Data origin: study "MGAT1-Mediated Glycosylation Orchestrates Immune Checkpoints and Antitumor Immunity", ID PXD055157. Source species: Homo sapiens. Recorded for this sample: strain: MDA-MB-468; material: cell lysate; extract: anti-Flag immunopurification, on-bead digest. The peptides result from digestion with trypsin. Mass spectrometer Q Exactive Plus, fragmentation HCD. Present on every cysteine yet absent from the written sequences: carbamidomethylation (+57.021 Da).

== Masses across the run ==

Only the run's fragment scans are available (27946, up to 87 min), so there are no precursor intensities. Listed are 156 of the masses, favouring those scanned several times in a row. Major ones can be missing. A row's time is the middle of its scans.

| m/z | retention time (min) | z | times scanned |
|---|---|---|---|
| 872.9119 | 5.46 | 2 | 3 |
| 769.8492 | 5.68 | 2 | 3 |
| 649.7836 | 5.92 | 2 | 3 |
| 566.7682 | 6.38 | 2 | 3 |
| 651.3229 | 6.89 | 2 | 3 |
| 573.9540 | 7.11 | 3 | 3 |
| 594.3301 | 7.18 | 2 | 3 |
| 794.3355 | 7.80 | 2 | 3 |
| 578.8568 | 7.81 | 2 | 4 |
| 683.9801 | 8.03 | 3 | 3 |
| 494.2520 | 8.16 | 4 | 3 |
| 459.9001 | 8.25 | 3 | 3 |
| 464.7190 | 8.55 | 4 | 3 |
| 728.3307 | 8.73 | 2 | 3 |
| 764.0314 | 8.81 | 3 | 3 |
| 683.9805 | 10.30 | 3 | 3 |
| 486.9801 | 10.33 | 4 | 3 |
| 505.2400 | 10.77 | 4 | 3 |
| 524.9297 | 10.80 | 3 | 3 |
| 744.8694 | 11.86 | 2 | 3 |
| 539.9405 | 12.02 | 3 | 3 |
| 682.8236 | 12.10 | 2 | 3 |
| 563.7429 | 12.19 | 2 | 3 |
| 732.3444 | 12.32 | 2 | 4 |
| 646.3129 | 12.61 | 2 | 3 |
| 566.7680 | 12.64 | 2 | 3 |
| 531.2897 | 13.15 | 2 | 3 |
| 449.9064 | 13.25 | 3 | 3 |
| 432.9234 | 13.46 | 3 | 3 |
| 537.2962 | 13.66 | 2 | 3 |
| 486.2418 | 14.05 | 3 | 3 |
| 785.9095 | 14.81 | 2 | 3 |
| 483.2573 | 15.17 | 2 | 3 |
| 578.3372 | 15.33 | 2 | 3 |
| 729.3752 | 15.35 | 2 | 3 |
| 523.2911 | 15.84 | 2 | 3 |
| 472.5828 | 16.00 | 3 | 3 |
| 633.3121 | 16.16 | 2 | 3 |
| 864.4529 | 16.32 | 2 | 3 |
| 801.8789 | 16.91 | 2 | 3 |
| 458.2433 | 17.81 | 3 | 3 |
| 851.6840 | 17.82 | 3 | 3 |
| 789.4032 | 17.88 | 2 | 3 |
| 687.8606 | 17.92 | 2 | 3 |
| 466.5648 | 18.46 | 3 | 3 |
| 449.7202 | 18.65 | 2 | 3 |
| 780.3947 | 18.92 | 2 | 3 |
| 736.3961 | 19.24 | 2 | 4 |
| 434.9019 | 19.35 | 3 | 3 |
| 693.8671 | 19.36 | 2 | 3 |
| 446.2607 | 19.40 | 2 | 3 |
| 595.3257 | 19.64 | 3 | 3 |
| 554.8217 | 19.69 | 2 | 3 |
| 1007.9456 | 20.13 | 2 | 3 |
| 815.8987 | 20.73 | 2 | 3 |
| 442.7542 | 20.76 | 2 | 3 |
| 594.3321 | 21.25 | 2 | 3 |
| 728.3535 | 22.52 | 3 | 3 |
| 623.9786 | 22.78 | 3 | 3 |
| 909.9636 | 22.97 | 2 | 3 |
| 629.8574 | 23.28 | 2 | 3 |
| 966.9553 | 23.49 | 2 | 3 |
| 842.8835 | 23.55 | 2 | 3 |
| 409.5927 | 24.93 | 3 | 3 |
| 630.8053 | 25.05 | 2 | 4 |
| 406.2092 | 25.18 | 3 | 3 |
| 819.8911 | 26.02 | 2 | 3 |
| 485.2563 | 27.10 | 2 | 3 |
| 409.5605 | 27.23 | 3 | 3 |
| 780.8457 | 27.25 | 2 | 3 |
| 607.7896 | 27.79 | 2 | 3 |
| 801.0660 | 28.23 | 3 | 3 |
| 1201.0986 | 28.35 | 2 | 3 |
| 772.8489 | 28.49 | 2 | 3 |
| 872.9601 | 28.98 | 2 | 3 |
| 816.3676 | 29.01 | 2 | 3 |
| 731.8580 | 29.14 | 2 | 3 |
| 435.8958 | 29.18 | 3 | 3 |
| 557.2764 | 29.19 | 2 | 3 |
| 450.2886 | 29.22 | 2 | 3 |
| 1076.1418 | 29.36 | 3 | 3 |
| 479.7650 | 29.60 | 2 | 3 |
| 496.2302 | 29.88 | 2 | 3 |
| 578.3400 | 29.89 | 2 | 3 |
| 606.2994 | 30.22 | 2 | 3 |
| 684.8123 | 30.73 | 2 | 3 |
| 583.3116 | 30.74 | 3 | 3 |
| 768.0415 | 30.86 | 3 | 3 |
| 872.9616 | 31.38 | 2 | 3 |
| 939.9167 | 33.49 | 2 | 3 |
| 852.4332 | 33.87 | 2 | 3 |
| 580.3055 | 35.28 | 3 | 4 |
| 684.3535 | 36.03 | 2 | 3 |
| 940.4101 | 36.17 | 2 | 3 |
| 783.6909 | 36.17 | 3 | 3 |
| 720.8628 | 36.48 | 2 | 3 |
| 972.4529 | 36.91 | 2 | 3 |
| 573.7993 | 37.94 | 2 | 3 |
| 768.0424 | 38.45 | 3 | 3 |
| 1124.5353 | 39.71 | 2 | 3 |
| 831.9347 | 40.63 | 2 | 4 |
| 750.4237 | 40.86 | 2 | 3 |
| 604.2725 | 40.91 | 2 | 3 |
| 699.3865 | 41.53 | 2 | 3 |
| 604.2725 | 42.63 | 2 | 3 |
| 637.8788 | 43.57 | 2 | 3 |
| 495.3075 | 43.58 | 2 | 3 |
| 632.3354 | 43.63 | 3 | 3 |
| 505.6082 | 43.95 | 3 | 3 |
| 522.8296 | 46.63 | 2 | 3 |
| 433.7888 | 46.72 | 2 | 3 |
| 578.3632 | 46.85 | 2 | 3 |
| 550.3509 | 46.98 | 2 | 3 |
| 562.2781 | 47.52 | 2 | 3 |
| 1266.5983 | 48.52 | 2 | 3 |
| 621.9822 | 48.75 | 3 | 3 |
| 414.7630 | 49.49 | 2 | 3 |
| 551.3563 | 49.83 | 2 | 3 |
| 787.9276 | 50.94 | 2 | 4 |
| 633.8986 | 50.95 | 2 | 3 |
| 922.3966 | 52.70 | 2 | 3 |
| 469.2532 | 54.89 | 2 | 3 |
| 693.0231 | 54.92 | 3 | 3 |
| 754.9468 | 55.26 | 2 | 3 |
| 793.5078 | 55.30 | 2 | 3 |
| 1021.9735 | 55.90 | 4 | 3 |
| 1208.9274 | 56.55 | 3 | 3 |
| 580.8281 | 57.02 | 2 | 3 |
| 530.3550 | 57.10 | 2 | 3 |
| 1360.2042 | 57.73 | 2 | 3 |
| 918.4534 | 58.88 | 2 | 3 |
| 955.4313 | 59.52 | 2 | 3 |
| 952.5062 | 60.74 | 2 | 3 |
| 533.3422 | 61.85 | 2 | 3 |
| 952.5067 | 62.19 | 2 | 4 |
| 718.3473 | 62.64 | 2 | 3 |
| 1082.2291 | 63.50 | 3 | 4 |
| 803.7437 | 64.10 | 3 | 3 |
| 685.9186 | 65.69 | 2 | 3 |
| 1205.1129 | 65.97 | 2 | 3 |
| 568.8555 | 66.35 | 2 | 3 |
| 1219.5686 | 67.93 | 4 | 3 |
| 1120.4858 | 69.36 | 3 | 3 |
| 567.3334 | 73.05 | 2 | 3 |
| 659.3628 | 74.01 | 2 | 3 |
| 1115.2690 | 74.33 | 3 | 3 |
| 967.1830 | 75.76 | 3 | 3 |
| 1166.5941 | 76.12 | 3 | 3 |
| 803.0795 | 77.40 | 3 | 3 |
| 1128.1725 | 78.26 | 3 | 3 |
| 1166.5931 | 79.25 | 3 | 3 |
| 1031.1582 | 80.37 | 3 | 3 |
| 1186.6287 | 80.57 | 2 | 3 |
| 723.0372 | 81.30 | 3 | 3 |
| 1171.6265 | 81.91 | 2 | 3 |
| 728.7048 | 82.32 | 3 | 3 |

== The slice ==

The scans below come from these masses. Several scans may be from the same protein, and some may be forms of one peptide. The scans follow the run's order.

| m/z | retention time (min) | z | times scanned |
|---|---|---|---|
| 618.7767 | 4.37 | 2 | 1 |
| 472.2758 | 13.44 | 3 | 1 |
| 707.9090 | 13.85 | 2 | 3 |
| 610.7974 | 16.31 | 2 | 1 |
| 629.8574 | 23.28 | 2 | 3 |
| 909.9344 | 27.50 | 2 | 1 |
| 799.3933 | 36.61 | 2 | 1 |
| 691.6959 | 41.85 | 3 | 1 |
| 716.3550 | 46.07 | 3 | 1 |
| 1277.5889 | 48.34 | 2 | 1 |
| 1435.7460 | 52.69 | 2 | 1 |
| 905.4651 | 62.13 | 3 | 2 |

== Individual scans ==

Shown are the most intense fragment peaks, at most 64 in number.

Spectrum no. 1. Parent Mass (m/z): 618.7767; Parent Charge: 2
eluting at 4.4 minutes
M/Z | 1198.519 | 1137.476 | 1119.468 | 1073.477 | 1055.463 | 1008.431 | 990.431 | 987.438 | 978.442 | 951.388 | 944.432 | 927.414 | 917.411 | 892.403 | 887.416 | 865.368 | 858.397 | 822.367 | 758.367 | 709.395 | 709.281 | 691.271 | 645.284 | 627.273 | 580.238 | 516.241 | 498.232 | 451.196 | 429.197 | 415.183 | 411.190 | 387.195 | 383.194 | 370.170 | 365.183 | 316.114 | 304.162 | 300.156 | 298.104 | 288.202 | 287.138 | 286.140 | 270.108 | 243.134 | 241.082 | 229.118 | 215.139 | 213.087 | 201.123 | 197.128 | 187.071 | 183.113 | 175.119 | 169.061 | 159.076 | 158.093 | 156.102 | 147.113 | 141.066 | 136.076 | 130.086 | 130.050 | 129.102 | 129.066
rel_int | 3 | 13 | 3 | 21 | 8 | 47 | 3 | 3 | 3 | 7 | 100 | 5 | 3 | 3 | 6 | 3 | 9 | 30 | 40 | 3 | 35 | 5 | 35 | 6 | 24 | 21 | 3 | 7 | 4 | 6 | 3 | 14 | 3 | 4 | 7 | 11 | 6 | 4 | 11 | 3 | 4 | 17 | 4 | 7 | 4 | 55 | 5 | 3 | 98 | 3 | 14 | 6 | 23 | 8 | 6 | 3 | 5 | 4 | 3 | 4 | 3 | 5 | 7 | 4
Ions assigned:
175.12	y1 +R
304.16	y2 +E
451.20	y3 +M[+15.9949]
580.24	y4 +E
709.28	y5 +E
822.37	y6 +L
1008.43	y8 +GE
1137.48	y9 +E
229.12	b2 +VE
286.14	b3 +G
415.18	b4 +E
158.09	y1-NH3
287.14	y2-NH3
516.24	y4-CH4SO
645.28	y5-CH4SO
691.27	y5-H2O
758.37	y6-CH4SO
887.42	y7-CH4SO
944.43	y8-CH4SO
1073.48	y9-CH4SO
1119.47	y9-H2O
201.12	a2
159.08	internal EG-CO
169.06	internal EG-H2O
187.07	internal EG
215.14	internal EL-CO
243.13	internal EL
298.10	internal EGE-H2O
300.16	internal GEL
316.11	internal EGE
429.20	internal EGEL
Call: VEGELEEM[+15.9949]ER
Certainty: near certain
Other possibilities: none
From: Myosin-10 (MYH10, P35580)

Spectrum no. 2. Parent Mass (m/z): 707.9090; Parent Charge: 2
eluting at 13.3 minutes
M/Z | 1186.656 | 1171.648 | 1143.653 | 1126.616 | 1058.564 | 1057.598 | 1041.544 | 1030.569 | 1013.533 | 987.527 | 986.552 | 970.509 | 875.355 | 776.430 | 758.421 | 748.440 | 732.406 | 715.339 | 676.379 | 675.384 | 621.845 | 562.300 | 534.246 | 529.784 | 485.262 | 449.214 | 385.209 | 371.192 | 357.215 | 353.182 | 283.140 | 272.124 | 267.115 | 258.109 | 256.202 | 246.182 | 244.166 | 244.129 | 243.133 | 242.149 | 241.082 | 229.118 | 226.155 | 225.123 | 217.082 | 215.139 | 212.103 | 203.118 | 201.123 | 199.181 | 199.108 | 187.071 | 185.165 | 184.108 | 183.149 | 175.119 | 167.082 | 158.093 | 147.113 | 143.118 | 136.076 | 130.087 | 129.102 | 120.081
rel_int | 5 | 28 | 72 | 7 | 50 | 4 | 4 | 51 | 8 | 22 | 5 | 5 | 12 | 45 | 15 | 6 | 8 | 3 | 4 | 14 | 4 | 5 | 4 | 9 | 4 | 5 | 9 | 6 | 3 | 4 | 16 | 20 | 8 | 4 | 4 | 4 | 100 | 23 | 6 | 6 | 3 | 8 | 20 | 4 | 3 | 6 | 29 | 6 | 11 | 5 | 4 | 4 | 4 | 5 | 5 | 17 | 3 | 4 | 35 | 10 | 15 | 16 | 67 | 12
Ions assigned:
147.11	y1 +K
244.17	y2 +P
449.21	b3 +RYE
562.30	b4 +I
675.38	b5 +L
776.43	b6 +T
987.53	b8 +PN
1058.56	b9 +A
529.78	b9²⁺
1171.65	b10 +I
129.10	y1-H2O
130.09	y1-NH3
226.16	y2-H2O
758.42	b6-H2O
970.51	b8-NH3
485.26	b8-H2O²⁺
1041.54	b9-NH3
748.44	a6
1030.57	a9
1143.65	a10
184.11	internal PN-CO
199.11	internal TP
212.10	internal PN
215.14	internal LT
225.12	internal EI-H2O
243.13	internal EI
283.14	internal PNA
136.08	imm. Y
Call: RYEILTPNAIPK
Certainty: near certain
Other possibilities: none
From: Myosin-10 (MYH10, P35580) (or a close relative)

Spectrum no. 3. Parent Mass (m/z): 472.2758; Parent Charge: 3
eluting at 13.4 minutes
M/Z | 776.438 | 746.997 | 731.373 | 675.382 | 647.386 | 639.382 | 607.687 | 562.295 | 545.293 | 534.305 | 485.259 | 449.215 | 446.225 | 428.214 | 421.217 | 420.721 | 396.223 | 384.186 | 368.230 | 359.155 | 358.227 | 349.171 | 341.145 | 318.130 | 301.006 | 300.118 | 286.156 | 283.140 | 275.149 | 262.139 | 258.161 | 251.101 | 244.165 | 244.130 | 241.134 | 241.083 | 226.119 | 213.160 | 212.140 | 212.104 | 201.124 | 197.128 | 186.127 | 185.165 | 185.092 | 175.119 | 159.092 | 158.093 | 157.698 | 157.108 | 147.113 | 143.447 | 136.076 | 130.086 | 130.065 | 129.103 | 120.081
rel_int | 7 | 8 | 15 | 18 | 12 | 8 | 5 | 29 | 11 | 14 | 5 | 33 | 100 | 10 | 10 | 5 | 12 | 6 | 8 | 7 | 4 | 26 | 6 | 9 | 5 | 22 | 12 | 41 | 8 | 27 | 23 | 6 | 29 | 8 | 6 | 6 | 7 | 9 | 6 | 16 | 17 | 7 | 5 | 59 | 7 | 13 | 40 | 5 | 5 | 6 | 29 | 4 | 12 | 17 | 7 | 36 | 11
Same neutral mass as scan 2, at another charge and at about the same time. The peaks in common include that scan's b3, b4, b5, y1 and y2.
Ions assigned:
147.11	y1 +K
244.17	y2 +P
639.38	y6
449.22	b3 +RYE
562.30	b4 +I
675.38	b5 +L
129.10	y1-H2O
130.09	y1-NH3
485.26	b8-H2O²⁺
421.22	a3
534.31	a4
647.39	a5
283.14	internal PNA
384.19	internal TPNA
396.22	internal PNAI
136.08	imm. Y
Call: RYEILTPNAIPK
Certainty: near certain
Other possibilities: none
From: Myosin-10 (MYH10, P35580) (or a close relative)

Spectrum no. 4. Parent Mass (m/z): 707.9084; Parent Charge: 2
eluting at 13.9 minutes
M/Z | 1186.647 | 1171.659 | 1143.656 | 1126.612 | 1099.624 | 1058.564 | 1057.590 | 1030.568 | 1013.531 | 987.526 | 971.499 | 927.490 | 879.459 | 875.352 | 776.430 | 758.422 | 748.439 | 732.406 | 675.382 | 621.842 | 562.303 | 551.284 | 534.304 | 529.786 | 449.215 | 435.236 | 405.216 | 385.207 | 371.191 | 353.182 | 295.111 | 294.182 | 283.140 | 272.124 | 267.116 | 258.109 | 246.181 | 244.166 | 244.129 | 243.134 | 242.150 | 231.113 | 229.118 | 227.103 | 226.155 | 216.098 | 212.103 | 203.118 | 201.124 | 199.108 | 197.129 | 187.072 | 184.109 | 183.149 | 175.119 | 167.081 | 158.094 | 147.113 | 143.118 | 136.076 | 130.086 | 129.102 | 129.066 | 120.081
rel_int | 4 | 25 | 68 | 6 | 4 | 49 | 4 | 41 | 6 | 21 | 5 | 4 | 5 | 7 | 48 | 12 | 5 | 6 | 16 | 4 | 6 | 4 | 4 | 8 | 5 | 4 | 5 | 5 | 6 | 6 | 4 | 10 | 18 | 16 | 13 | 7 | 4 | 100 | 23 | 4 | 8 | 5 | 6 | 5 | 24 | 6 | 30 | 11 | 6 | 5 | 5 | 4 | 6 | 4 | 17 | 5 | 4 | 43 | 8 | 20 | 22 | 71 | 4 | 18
Same precursor as scan 2. Recurring here: scan 2's b4, b5, b6, b8, b9, b9²⁺, y1 and y2.
Ions assigned:
147.11	y1 +K
244.17	y2 +P
449.22	b3 +RYE
562.30	b4 +I
675.38	b5 +L
776.43	b6 +T
987.53	b8 +PN
1058.56	b9 +A
529.79	b9²⁺
129.10	y1-H2O
130.09	y1-NH3
226.16	y2-H2O
758.42	b6-H2O
534.30	a4
748.44	a6
1030.57	a9
184.11	internal PN-CO
199.11	internal TP
212.10	internal PN
243.13	internal EI
283.14	internal PNA
136.08	imm. Y
Call: RYEILTPNAIPK
Certainty: near certain
Other possibilities: none
From: Myosin-10 (MYH10, P35580) (or a close relative)

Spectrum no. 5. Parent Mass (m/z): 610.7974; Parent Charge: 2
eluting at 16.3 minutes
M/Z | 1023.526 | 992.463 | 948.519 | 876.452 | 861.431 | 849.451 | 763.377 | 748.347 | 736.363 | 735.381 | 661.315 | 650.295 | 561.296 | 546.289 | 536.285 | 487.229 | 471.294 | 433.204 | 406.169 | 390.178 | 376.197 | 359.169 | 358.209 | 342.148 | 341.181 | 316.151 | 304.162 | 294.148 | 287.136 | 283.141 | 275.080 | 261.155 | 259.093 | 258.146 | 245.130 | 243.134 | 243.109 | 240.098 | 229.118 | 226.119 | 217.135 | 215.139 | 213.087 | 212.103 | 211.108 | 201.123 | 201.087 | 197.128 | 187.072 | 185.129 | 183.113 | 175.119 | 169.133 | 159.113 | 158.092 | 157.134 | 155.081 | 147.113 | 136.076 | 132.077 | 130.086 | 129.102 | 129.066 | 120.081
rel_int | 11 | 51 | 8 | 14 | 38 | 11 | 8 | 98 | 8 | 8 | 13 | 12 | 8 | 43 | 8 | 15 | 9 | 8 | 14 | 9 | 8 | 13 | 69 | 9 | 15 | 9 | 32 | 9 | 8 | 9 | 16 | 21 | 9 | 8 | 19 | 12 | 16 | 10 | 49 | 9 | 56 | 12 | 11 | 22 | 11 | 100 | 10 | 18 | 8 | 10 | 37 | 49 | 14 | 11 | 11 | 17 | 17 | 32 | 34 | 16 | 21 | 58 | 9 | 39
Ions assigned:
175.12	y1 +R
304.16	y2 +E
433.20	y3 +E
546.29	y4 +L
661.32	y5 +D
748.35	y6 +S
861.43	y7 +I
992.46	y8 +M
229.12	b2 +EV
158.09	y1-NH3
287.14	y2-NH3
211.11	b2-H2O
342.15	b3-H2O
201.12	a2
316.15	internal ISD
Call: EVMISDLEER
Certainty: near certain
Other possibilities: none
From: Myosin-10 (MYH10, P35580)

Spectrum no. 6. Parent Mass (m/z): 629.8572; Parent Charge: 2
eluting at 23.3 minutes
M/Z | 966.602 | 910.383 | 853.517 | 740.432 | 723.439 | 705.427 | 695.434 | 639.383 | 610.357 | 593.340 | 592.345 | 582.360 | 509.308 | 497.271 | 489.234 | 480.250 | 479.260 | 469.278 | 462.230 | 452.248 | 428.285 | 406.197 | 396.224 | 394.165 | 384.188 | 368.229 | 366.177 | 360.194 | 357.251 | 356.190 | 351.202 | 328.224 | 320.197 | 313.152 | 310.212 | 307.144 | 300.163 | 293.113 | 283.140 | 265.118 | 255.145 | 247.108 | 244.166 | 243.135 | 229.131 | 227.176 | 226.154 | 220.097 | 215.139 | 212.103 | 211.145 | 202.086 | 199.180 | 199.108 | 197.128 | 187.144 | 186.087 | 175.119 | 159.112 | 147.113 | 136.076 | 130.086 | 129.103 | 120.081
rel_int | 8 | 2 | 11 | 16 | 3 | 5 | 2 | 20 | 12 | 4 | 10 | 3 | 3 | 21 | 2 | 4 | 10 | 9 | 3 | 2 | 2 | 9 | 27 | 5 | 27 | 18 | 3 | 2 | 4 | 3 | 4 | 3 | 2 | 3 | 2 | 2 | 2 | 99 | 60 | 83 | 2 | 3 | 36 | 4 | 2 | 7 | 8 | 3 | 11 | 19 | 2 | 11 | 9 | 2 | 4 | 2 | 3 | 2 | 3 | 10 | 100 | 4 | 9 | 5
Relative to scan 4, this peptide measures about 156.10 Da lighter. Recurring here: scan 4's y1 and y2. Moved by the same mass: scan 4's b3 to 293.11 (b2 here), b4 to 406.20 (b3 here).
Ions assigned:
147.11	y1 +K
244.17	y2 +P
357.25	y3 +I
428.29	y4 +A
639.38	y6 +PN
320.20	y6²⁺
740.43	y7 +T
853.52	y8 +L
966.60	y9 +I
293.11	b2 +YE
406.20	b3 +I
129.10	y1-H2O
130.09	y1-NH3
226.15	y2-H2O
265.12	a2
186.09	internal NA
187.14	internal LT-CO
197.13	internal LT-H2O
199.11	internal TP
199.18	internal IL-CO
211.15	internal IP
212.10	internal PN
215.14	internal LT
227.18	internal IL
243.14	internal EI
283.14	internal PNA
310.21	internal ILT-H2O
313.15	internal TPN
328.22	internal ILT
384.19	internal TPNA
396.22	internal PNAI
136.08	imm. Y
Call: YEILTPNAIPK
Certainty: near certain
Other possibilities: none
From: Myosin-10 (MYH10, P35580) (or a close relative)

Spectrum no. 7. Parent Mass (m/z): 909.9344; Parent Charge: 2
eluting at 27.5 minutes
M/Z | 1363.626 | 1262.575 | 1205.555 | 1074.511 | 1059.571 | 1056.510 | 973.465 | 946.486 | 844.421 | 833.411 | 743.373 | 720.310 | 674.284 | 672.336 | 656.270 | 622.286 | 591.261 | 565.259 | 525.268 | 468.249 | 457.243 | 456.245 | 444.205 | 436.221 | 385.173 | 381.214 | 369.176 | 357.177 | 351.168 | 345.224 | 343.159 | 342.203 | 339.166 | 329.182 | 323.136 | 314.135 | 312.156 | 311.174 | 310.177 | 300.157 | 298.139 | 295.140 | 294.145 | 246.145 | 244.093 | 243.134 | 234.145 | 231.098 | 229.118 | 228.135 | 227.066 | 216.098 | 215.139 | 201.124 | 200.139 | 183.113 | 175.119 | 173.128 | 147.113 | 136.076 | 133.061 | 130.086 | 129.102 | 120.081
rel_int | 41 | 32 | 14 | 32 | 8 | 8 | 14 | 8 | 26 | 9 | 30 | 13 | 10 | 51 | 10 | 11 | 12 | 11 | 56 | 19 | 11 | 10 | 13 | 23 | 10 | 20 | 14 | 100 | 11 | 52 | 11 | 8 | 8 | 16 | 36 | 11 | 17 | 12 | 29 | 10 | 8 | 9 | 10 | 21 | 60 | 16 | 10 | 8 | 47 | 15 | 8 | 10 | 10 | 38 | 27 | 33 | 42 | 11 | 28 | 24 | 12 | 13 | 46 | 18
Ions assigned:
147.11	y1 +K
310.18	y2 +Y
381.21	y3 +A
468.25	y4 +S
525.27	y5 +G
672.34	y6 +F
743.37	y7 +A
844.42	y8 +T
973.47	y9 +E
1074.51	y10 +T
1205.56	y11 +M
1262.58	y12 +G
1363.63	y13 +T
229.12	b2 +LD
357.18	b3 +Q
456.25	b4 +V
129.10	y1-H2O
130.09	y1-NH3
1056.51	y10-H2O
339.17	b3-H2O
201.12	a2
329.18	a3
200.14	internal QV-CO
216.10	internal GSA
228.14	internal QV
231.10	internal TE
244.09	internal DQ
343.16	internal DQV
120.08	imm. F
136.08	imm. Y
Call: LDQVTGMTETAFGSAYK
Certainty: near certain
Other possibilities: none
From: Myosin-10 (MYH10, P35580)

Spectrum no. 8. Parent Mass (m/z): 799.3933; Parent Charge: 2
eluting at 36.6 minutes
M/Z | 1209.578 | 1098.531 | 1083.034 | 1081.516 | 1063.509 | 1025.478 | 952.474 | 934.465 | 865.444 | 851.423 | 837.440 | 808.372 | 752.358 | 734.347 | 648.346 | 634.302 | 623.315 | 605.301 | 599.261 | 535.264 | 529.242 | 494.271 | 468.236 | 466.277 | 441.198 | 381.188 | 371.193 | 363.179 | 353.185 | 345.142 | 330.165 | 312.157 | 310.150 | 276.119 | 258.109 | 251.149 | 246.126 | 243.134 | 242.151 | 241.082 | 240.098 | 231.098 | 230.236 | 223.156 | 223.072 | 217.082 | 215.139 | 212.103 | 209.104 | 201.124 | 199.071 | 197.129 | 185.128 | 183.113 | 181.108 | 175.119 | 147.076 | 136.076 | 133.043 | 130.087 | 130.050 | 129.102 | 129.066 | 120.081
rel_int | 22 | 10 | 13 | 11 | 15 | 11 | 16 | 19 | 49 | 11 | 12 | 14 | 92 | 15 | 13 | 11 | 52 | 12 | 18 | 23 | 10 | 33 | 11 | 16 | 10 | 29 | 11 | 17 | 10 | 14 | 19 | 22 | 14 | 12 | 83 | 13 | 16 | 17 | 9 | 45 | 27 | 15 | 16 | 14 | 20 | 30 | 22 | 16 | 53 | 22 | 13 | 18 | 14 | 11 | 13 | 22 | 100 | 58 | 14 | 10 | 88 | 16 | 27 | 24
Ions assigned:
147.08	y1 +Q
276.12	y2 +E
209.10	b2 +HA
310.15	b3 +T
381.19	b4 +A
494.27	b5 +L
623.32	b6 +E
752.36	b7 +E
865.44	b8 +L
952.47	b9 +S
1081.52	b10 +E
1209.58	b11 +Q
129.07	y1-H2O
130.05	y1-NH3
258.11	y2-H2O
371.19	y3-H2O
363.18	b4-H2O
734.35	b7-H2O
934.47	b9-H2O
1063.51	b10-H2O
181.11	a2
466.28	a5
183.11	internal LS-H2O
185.13	internal AL
199.07	internal SE-H2O
201.12	internal LS
215.14	internal LE-CO
217.08	internal SE
242.15	internal QL
243.13	internal LE
312.16	internal ELS-H2O
330.17	internal ELS
345.14	internal SEQ
Call: HATALEELSEQLEQ
Certainty: near certain
Other possibilities: none
From: Myosin-10 (MYH10, P35580)

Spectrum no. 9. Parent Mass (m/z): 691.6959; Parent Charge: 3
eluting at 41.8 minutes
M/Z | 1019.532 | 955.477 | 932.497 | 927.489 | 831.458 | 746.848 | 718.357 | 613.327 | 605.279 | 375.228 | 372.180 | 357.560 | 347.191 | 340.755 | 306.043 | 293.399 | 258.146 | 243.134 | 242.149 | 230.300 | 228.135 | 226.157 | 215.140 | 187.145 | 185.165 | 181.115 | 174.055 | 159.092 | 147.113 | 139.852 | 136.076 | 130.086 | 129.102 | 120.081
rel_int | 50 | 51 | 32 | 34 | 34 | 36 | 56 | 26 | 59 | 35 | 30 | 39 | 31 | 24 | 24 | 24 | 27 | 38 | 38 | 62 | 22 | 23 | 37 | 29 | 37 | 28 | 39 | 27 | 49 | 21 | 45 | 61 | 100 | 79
Ions assigned:
147.11	y1 +K
347.19	y3 +AE
605.28	y5 +EE
718.36	y6 +L
831.46	y7 +L
932.50	y8 +T
1019.53	y9 +S
613.33	b5
955.48	b8 +LDN
129.10	y1-H2O
130.09	y1-NH3
258.15	y2-H2O
927.49	a8
Call: KLQNELDNVSTLLEEAEK
Certainty: near certain
Other possibilities: none
From: Myosin-10 (MYH10, P35580)

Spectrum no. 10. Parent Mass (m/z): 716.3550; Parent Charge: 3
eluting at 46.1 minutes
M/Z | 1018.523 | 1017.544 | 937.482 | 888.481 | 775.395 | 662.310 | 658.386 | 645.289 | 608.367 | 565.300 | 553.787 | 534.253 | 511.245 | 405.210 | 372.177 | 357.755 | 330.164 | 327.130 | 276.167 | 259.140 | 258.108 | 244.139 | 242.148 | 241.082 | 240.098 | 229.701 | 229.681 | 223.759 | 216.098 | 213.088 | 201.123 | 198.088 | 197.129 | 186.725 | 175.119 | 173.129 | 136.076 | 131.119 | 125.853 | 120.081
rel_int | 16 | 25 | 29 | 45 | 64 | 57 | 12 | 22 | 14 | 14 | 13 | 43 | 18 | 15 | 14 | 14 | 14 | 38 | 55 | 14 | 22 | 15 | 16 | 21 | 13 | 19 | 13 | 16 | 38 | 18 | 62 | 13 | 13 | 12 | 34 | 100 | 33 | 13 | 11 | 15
Ions assigned:
175.12	y1 +R
276.17	y2 +T
405.21	y3 +E
534.25	y4 +E
662.31	y5 +Q
775.40	y6 +L
888.48	y7 +L
201.12	b2 +SL
330.16	b3 +E
259.14	y2-NH3
645.29	y5-NH3
173.13	a2
198.09	internal SQ-H2O
216.10	internal SQ
240.10	internal QE-H2O
242.15	internal QL
258.11	internal QE
Call: SLESQLQDTQELLQEETR
Certainty: near certain
Other possibilities: none
From: Myosin-10 (MYH10, P35580)

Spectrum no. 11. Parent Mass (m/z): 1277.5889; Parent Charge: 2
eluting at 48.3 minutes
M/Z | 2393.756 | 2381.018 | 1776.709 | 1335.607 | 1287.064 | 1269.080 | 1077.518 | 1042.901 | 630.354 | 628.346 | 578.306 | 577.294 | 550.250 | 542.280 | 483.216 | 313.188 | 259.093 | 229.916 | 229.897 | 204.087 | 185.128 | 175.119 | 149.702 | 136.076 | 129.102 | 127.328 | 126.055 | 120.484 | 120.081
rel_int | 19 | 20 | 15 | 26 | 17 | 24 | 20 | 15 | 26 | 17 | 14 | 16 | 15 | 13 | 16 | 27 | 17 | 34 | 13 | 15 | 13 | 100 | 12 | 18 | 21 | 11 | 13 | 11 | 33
Ions assigned:
175.12	y1 +R
630.35	y5
185.13	b2 +IA
313.19	b3 +Q
577.29	b5 +LE[+21.9819]
1077.52	b9
1335.61	b11 +EE
1269.08	prec-NH3²⁺
259.09	internal EE
Call: IAQLEEELEEEQSNMELLNDR, carrying a sodium ion in place of a proton (+21.982 Da) at an undetermined site
Certainty: toss-up
Other possibilities: none
From: Myosin-10 (MYH10, P35580), if the peptide is right

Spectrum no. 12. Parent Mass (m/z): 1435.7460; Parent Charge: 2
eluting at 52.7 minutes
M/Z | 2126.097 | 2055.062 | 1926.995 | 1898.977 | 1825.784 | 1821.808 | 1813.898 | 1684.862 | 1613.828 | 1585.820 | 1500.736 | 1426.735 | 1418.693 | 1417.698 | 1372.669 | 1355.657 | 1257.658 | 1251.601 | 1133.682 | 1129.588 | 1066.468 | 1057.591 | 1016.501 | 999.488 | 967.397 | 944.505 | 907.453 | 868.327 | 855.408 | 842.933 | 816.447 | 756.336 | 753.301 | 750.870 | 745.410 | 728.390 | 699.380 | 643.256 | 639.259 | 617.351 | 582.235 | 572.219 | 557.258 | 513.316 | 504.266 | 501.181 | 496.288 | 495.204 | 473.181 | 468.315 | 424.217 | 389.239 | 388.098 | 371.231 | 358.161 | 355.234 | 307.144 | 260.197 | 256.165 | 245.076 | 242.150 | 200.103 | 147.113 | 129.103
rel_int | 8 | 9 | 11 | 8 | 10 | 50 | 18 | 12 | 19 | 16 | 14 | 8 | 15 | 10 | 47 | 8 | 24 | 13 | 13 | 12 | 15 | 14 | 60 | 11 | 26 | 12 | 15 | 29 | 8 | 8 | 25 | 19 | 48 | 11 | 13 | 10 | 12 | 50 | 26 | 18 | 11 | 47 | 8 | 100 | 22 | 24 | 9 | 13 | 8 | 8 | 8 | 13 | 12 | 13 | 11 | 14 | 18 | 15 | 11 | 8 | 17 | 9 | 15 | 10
Ions assigned:
147.11	y1 +K
260.20	y2 +L
389.24	y3 +E
504.27	y4 +D
617.35	y5 +I
745.41	y6 +Q
816.45	y7 +A
944.51	y8 +Q
1057.59	y9 +L
513.32	b4
699.38	b6 +GE
1016.50	b9 +TTD
1129.59	b10 +L
1257.66	b11 +Q
1372.67	b12 +D
1500.74	b13 +Q
750.87	b13²⁺
1613.83	b14 +I
1684.86	b15 +A
842.93	b15²⁺
1813.90	b16 +E
907.45	b16²⁺
1927.00	b17 +L
2055.06	b18 +Q
2126.10	b19 +A
129.10	y1-H2O
371.23	y3-H2O
728.39	y6-NH3
496.29	b4-NH3
999.49	b9-NH3
1355.66	b12-NH3
1585.82	a14
1898.98	a17
1426.74	prec-H2O²⁺
200.10	internal QA
242.15	internal LQ
245.08	internal DE
358.16	internal IDE
Call: RKLDGETTDLQDQIAELQAQIDELK
Certainty: near certain
Other possibilities: none
From: Myosin-10 (MYH10, P35580)

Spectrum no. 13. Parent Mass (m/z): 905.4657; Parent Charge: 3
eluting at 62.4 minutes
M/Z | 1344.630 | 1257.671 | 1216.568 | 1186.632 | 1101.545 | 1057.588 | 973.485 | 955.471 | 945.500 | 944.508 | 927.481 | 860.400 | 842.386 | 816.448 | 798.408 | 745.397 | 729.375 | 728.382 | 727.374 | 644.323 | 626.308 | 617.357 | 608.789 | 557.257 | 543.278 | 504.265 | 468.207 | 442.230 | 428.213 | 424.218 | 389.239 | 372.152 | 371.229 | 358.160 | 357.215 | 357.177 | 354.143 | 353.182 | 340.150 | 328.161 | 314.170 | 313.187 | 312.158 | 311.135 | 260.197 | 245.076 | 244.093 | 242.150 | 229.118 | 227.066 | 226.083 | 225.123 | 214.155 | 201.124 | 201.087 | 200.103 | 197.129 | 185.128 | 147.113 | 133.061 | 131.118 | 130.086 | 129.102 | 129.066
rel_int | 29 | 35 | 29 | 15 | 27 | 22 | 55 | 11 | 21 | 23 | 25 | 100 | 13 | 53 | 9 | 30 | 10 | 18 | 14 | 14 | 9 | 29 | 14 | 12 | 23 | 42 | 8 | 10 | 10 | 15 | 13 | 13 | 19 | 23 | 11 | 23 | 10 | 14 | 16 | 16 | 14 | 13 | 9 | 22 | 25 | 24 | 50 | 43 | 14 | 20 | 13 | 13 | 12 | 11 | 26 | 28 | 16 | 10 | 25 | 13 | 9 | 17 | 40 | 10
Against scan 12, the neutral mass is about 156.10 Da lighter. Shared peaks include that scan's y1, y2, y3, y4, y5, y7, y8 and y9. Moved by the same mass: scan 12's b4 to 357.22 (b3 here), b6 to 543.28 (b5 here), b9 to 860.40 (b8 here), b10 to 973.49 (b9 here), b11 to 1101.55 (b10 here).
Ions assigned:
147.11	y1 +K
260.20	y2 +L
389.24	y3 +E
504.27	y4 +D
617.36	y5 +I
816.45	y7 +AQ
944.51	y8 +Q
1057.59	y9 +L
1186.63	y10 +E
1257.67	y11 +A
357.22	b3 +KLD
543.28	b5 +GE
644.32	b6 +T
860.40	b8 +TD
973.49	b9 +L
1101.55	b10 +Q
1216.57	b11 +D
608.79	b11²⁺
1344.63	b12 +Q
129.10	y1-H2O
130.09	y1-NH3
371.23	y3-H2O
728.38	y6-NH3
927.48	y8-NH3
626.31	b6-H2O
842.39	b8-H2O
955.47	b9-H2O
185.13	internal IA
200.10	internal QA
201.09	internal AE
201.12	internal LD-CO
214.16	internal LQ-CO
227.07	internal DE-H2O
229.12	internal LD
242.15	internal LQ
244.09	internal QD
245.08	internal DE
313.19	internal QIA
314.17	internal IAE
328.16	internal QAQ
340.15	internal IDE-H2O
357.18	internal DLQ
358.16	internal IDE
372.15	internal QDQ
428.21	internal DQIA
442.23	internal QIAE
Call: KLDGETTDLQDQIAELQAQIDELK
Certainty: near certain
Other possibilities: none
From: Myosin-10 (MYH10, P35580)

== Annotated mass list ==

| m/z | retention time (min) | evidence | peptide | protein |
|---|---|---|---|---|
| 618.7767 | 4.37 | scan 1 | VEGELEEM[+15.9949]ER | MYH10 |
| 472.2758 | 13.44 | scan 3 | RYEILTPNAIPK | MYH10 (or a close relative) |
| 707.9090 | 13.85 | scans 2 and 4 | RYEILTPNAIPK | MYH10 (or a close relative) |
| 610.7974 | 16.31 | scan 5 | EVMISDLEER | MYH10 |
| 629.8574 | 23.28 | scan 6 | YEILTPNAIPK | MYH10 (or a close relative) |
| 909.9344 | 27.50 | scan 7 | LDQVTGMTETAFGSAYK | MYH10 |
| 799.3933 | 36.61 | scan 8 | HATALEELSEQLEQ | MYH10 |
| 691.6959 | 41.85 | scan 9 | KLQNELDNVSTLLEEAEK | MYH10 |
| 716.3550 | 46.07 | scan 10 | SLESQLQDTQELLQEETR | MYH10 |
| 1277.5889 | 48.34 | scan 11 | IAQLEEELEEEQSNMELLNDR with a sodium ion in place of a proton (+21.982 Da); the site is not settled (only a guess) | MYH10, if the peptide is right |
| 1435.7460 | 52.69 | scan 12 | RKLDGETTDLQDQIAELQAQIDELK | MYH10 |
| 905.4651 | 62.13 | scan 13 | KLDGETTDLQDQIAELQAQIDELK | MYH10 |

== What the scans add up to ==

- Scans 1, 2, 3, 4, 5, 6, 7, 8, 9, 10, 12 and 13: 10 peptides of Myosin-10 (MYH10, P35580). These scans cover residues 628-644, 727-738, 871-880, 1033-1042, 1058-1082, 1201-1214, 1284-1301 and 1312-1329 of its 1976 residues. 2 of the peptides could also come from a close relative. Scan 11 may belong here too.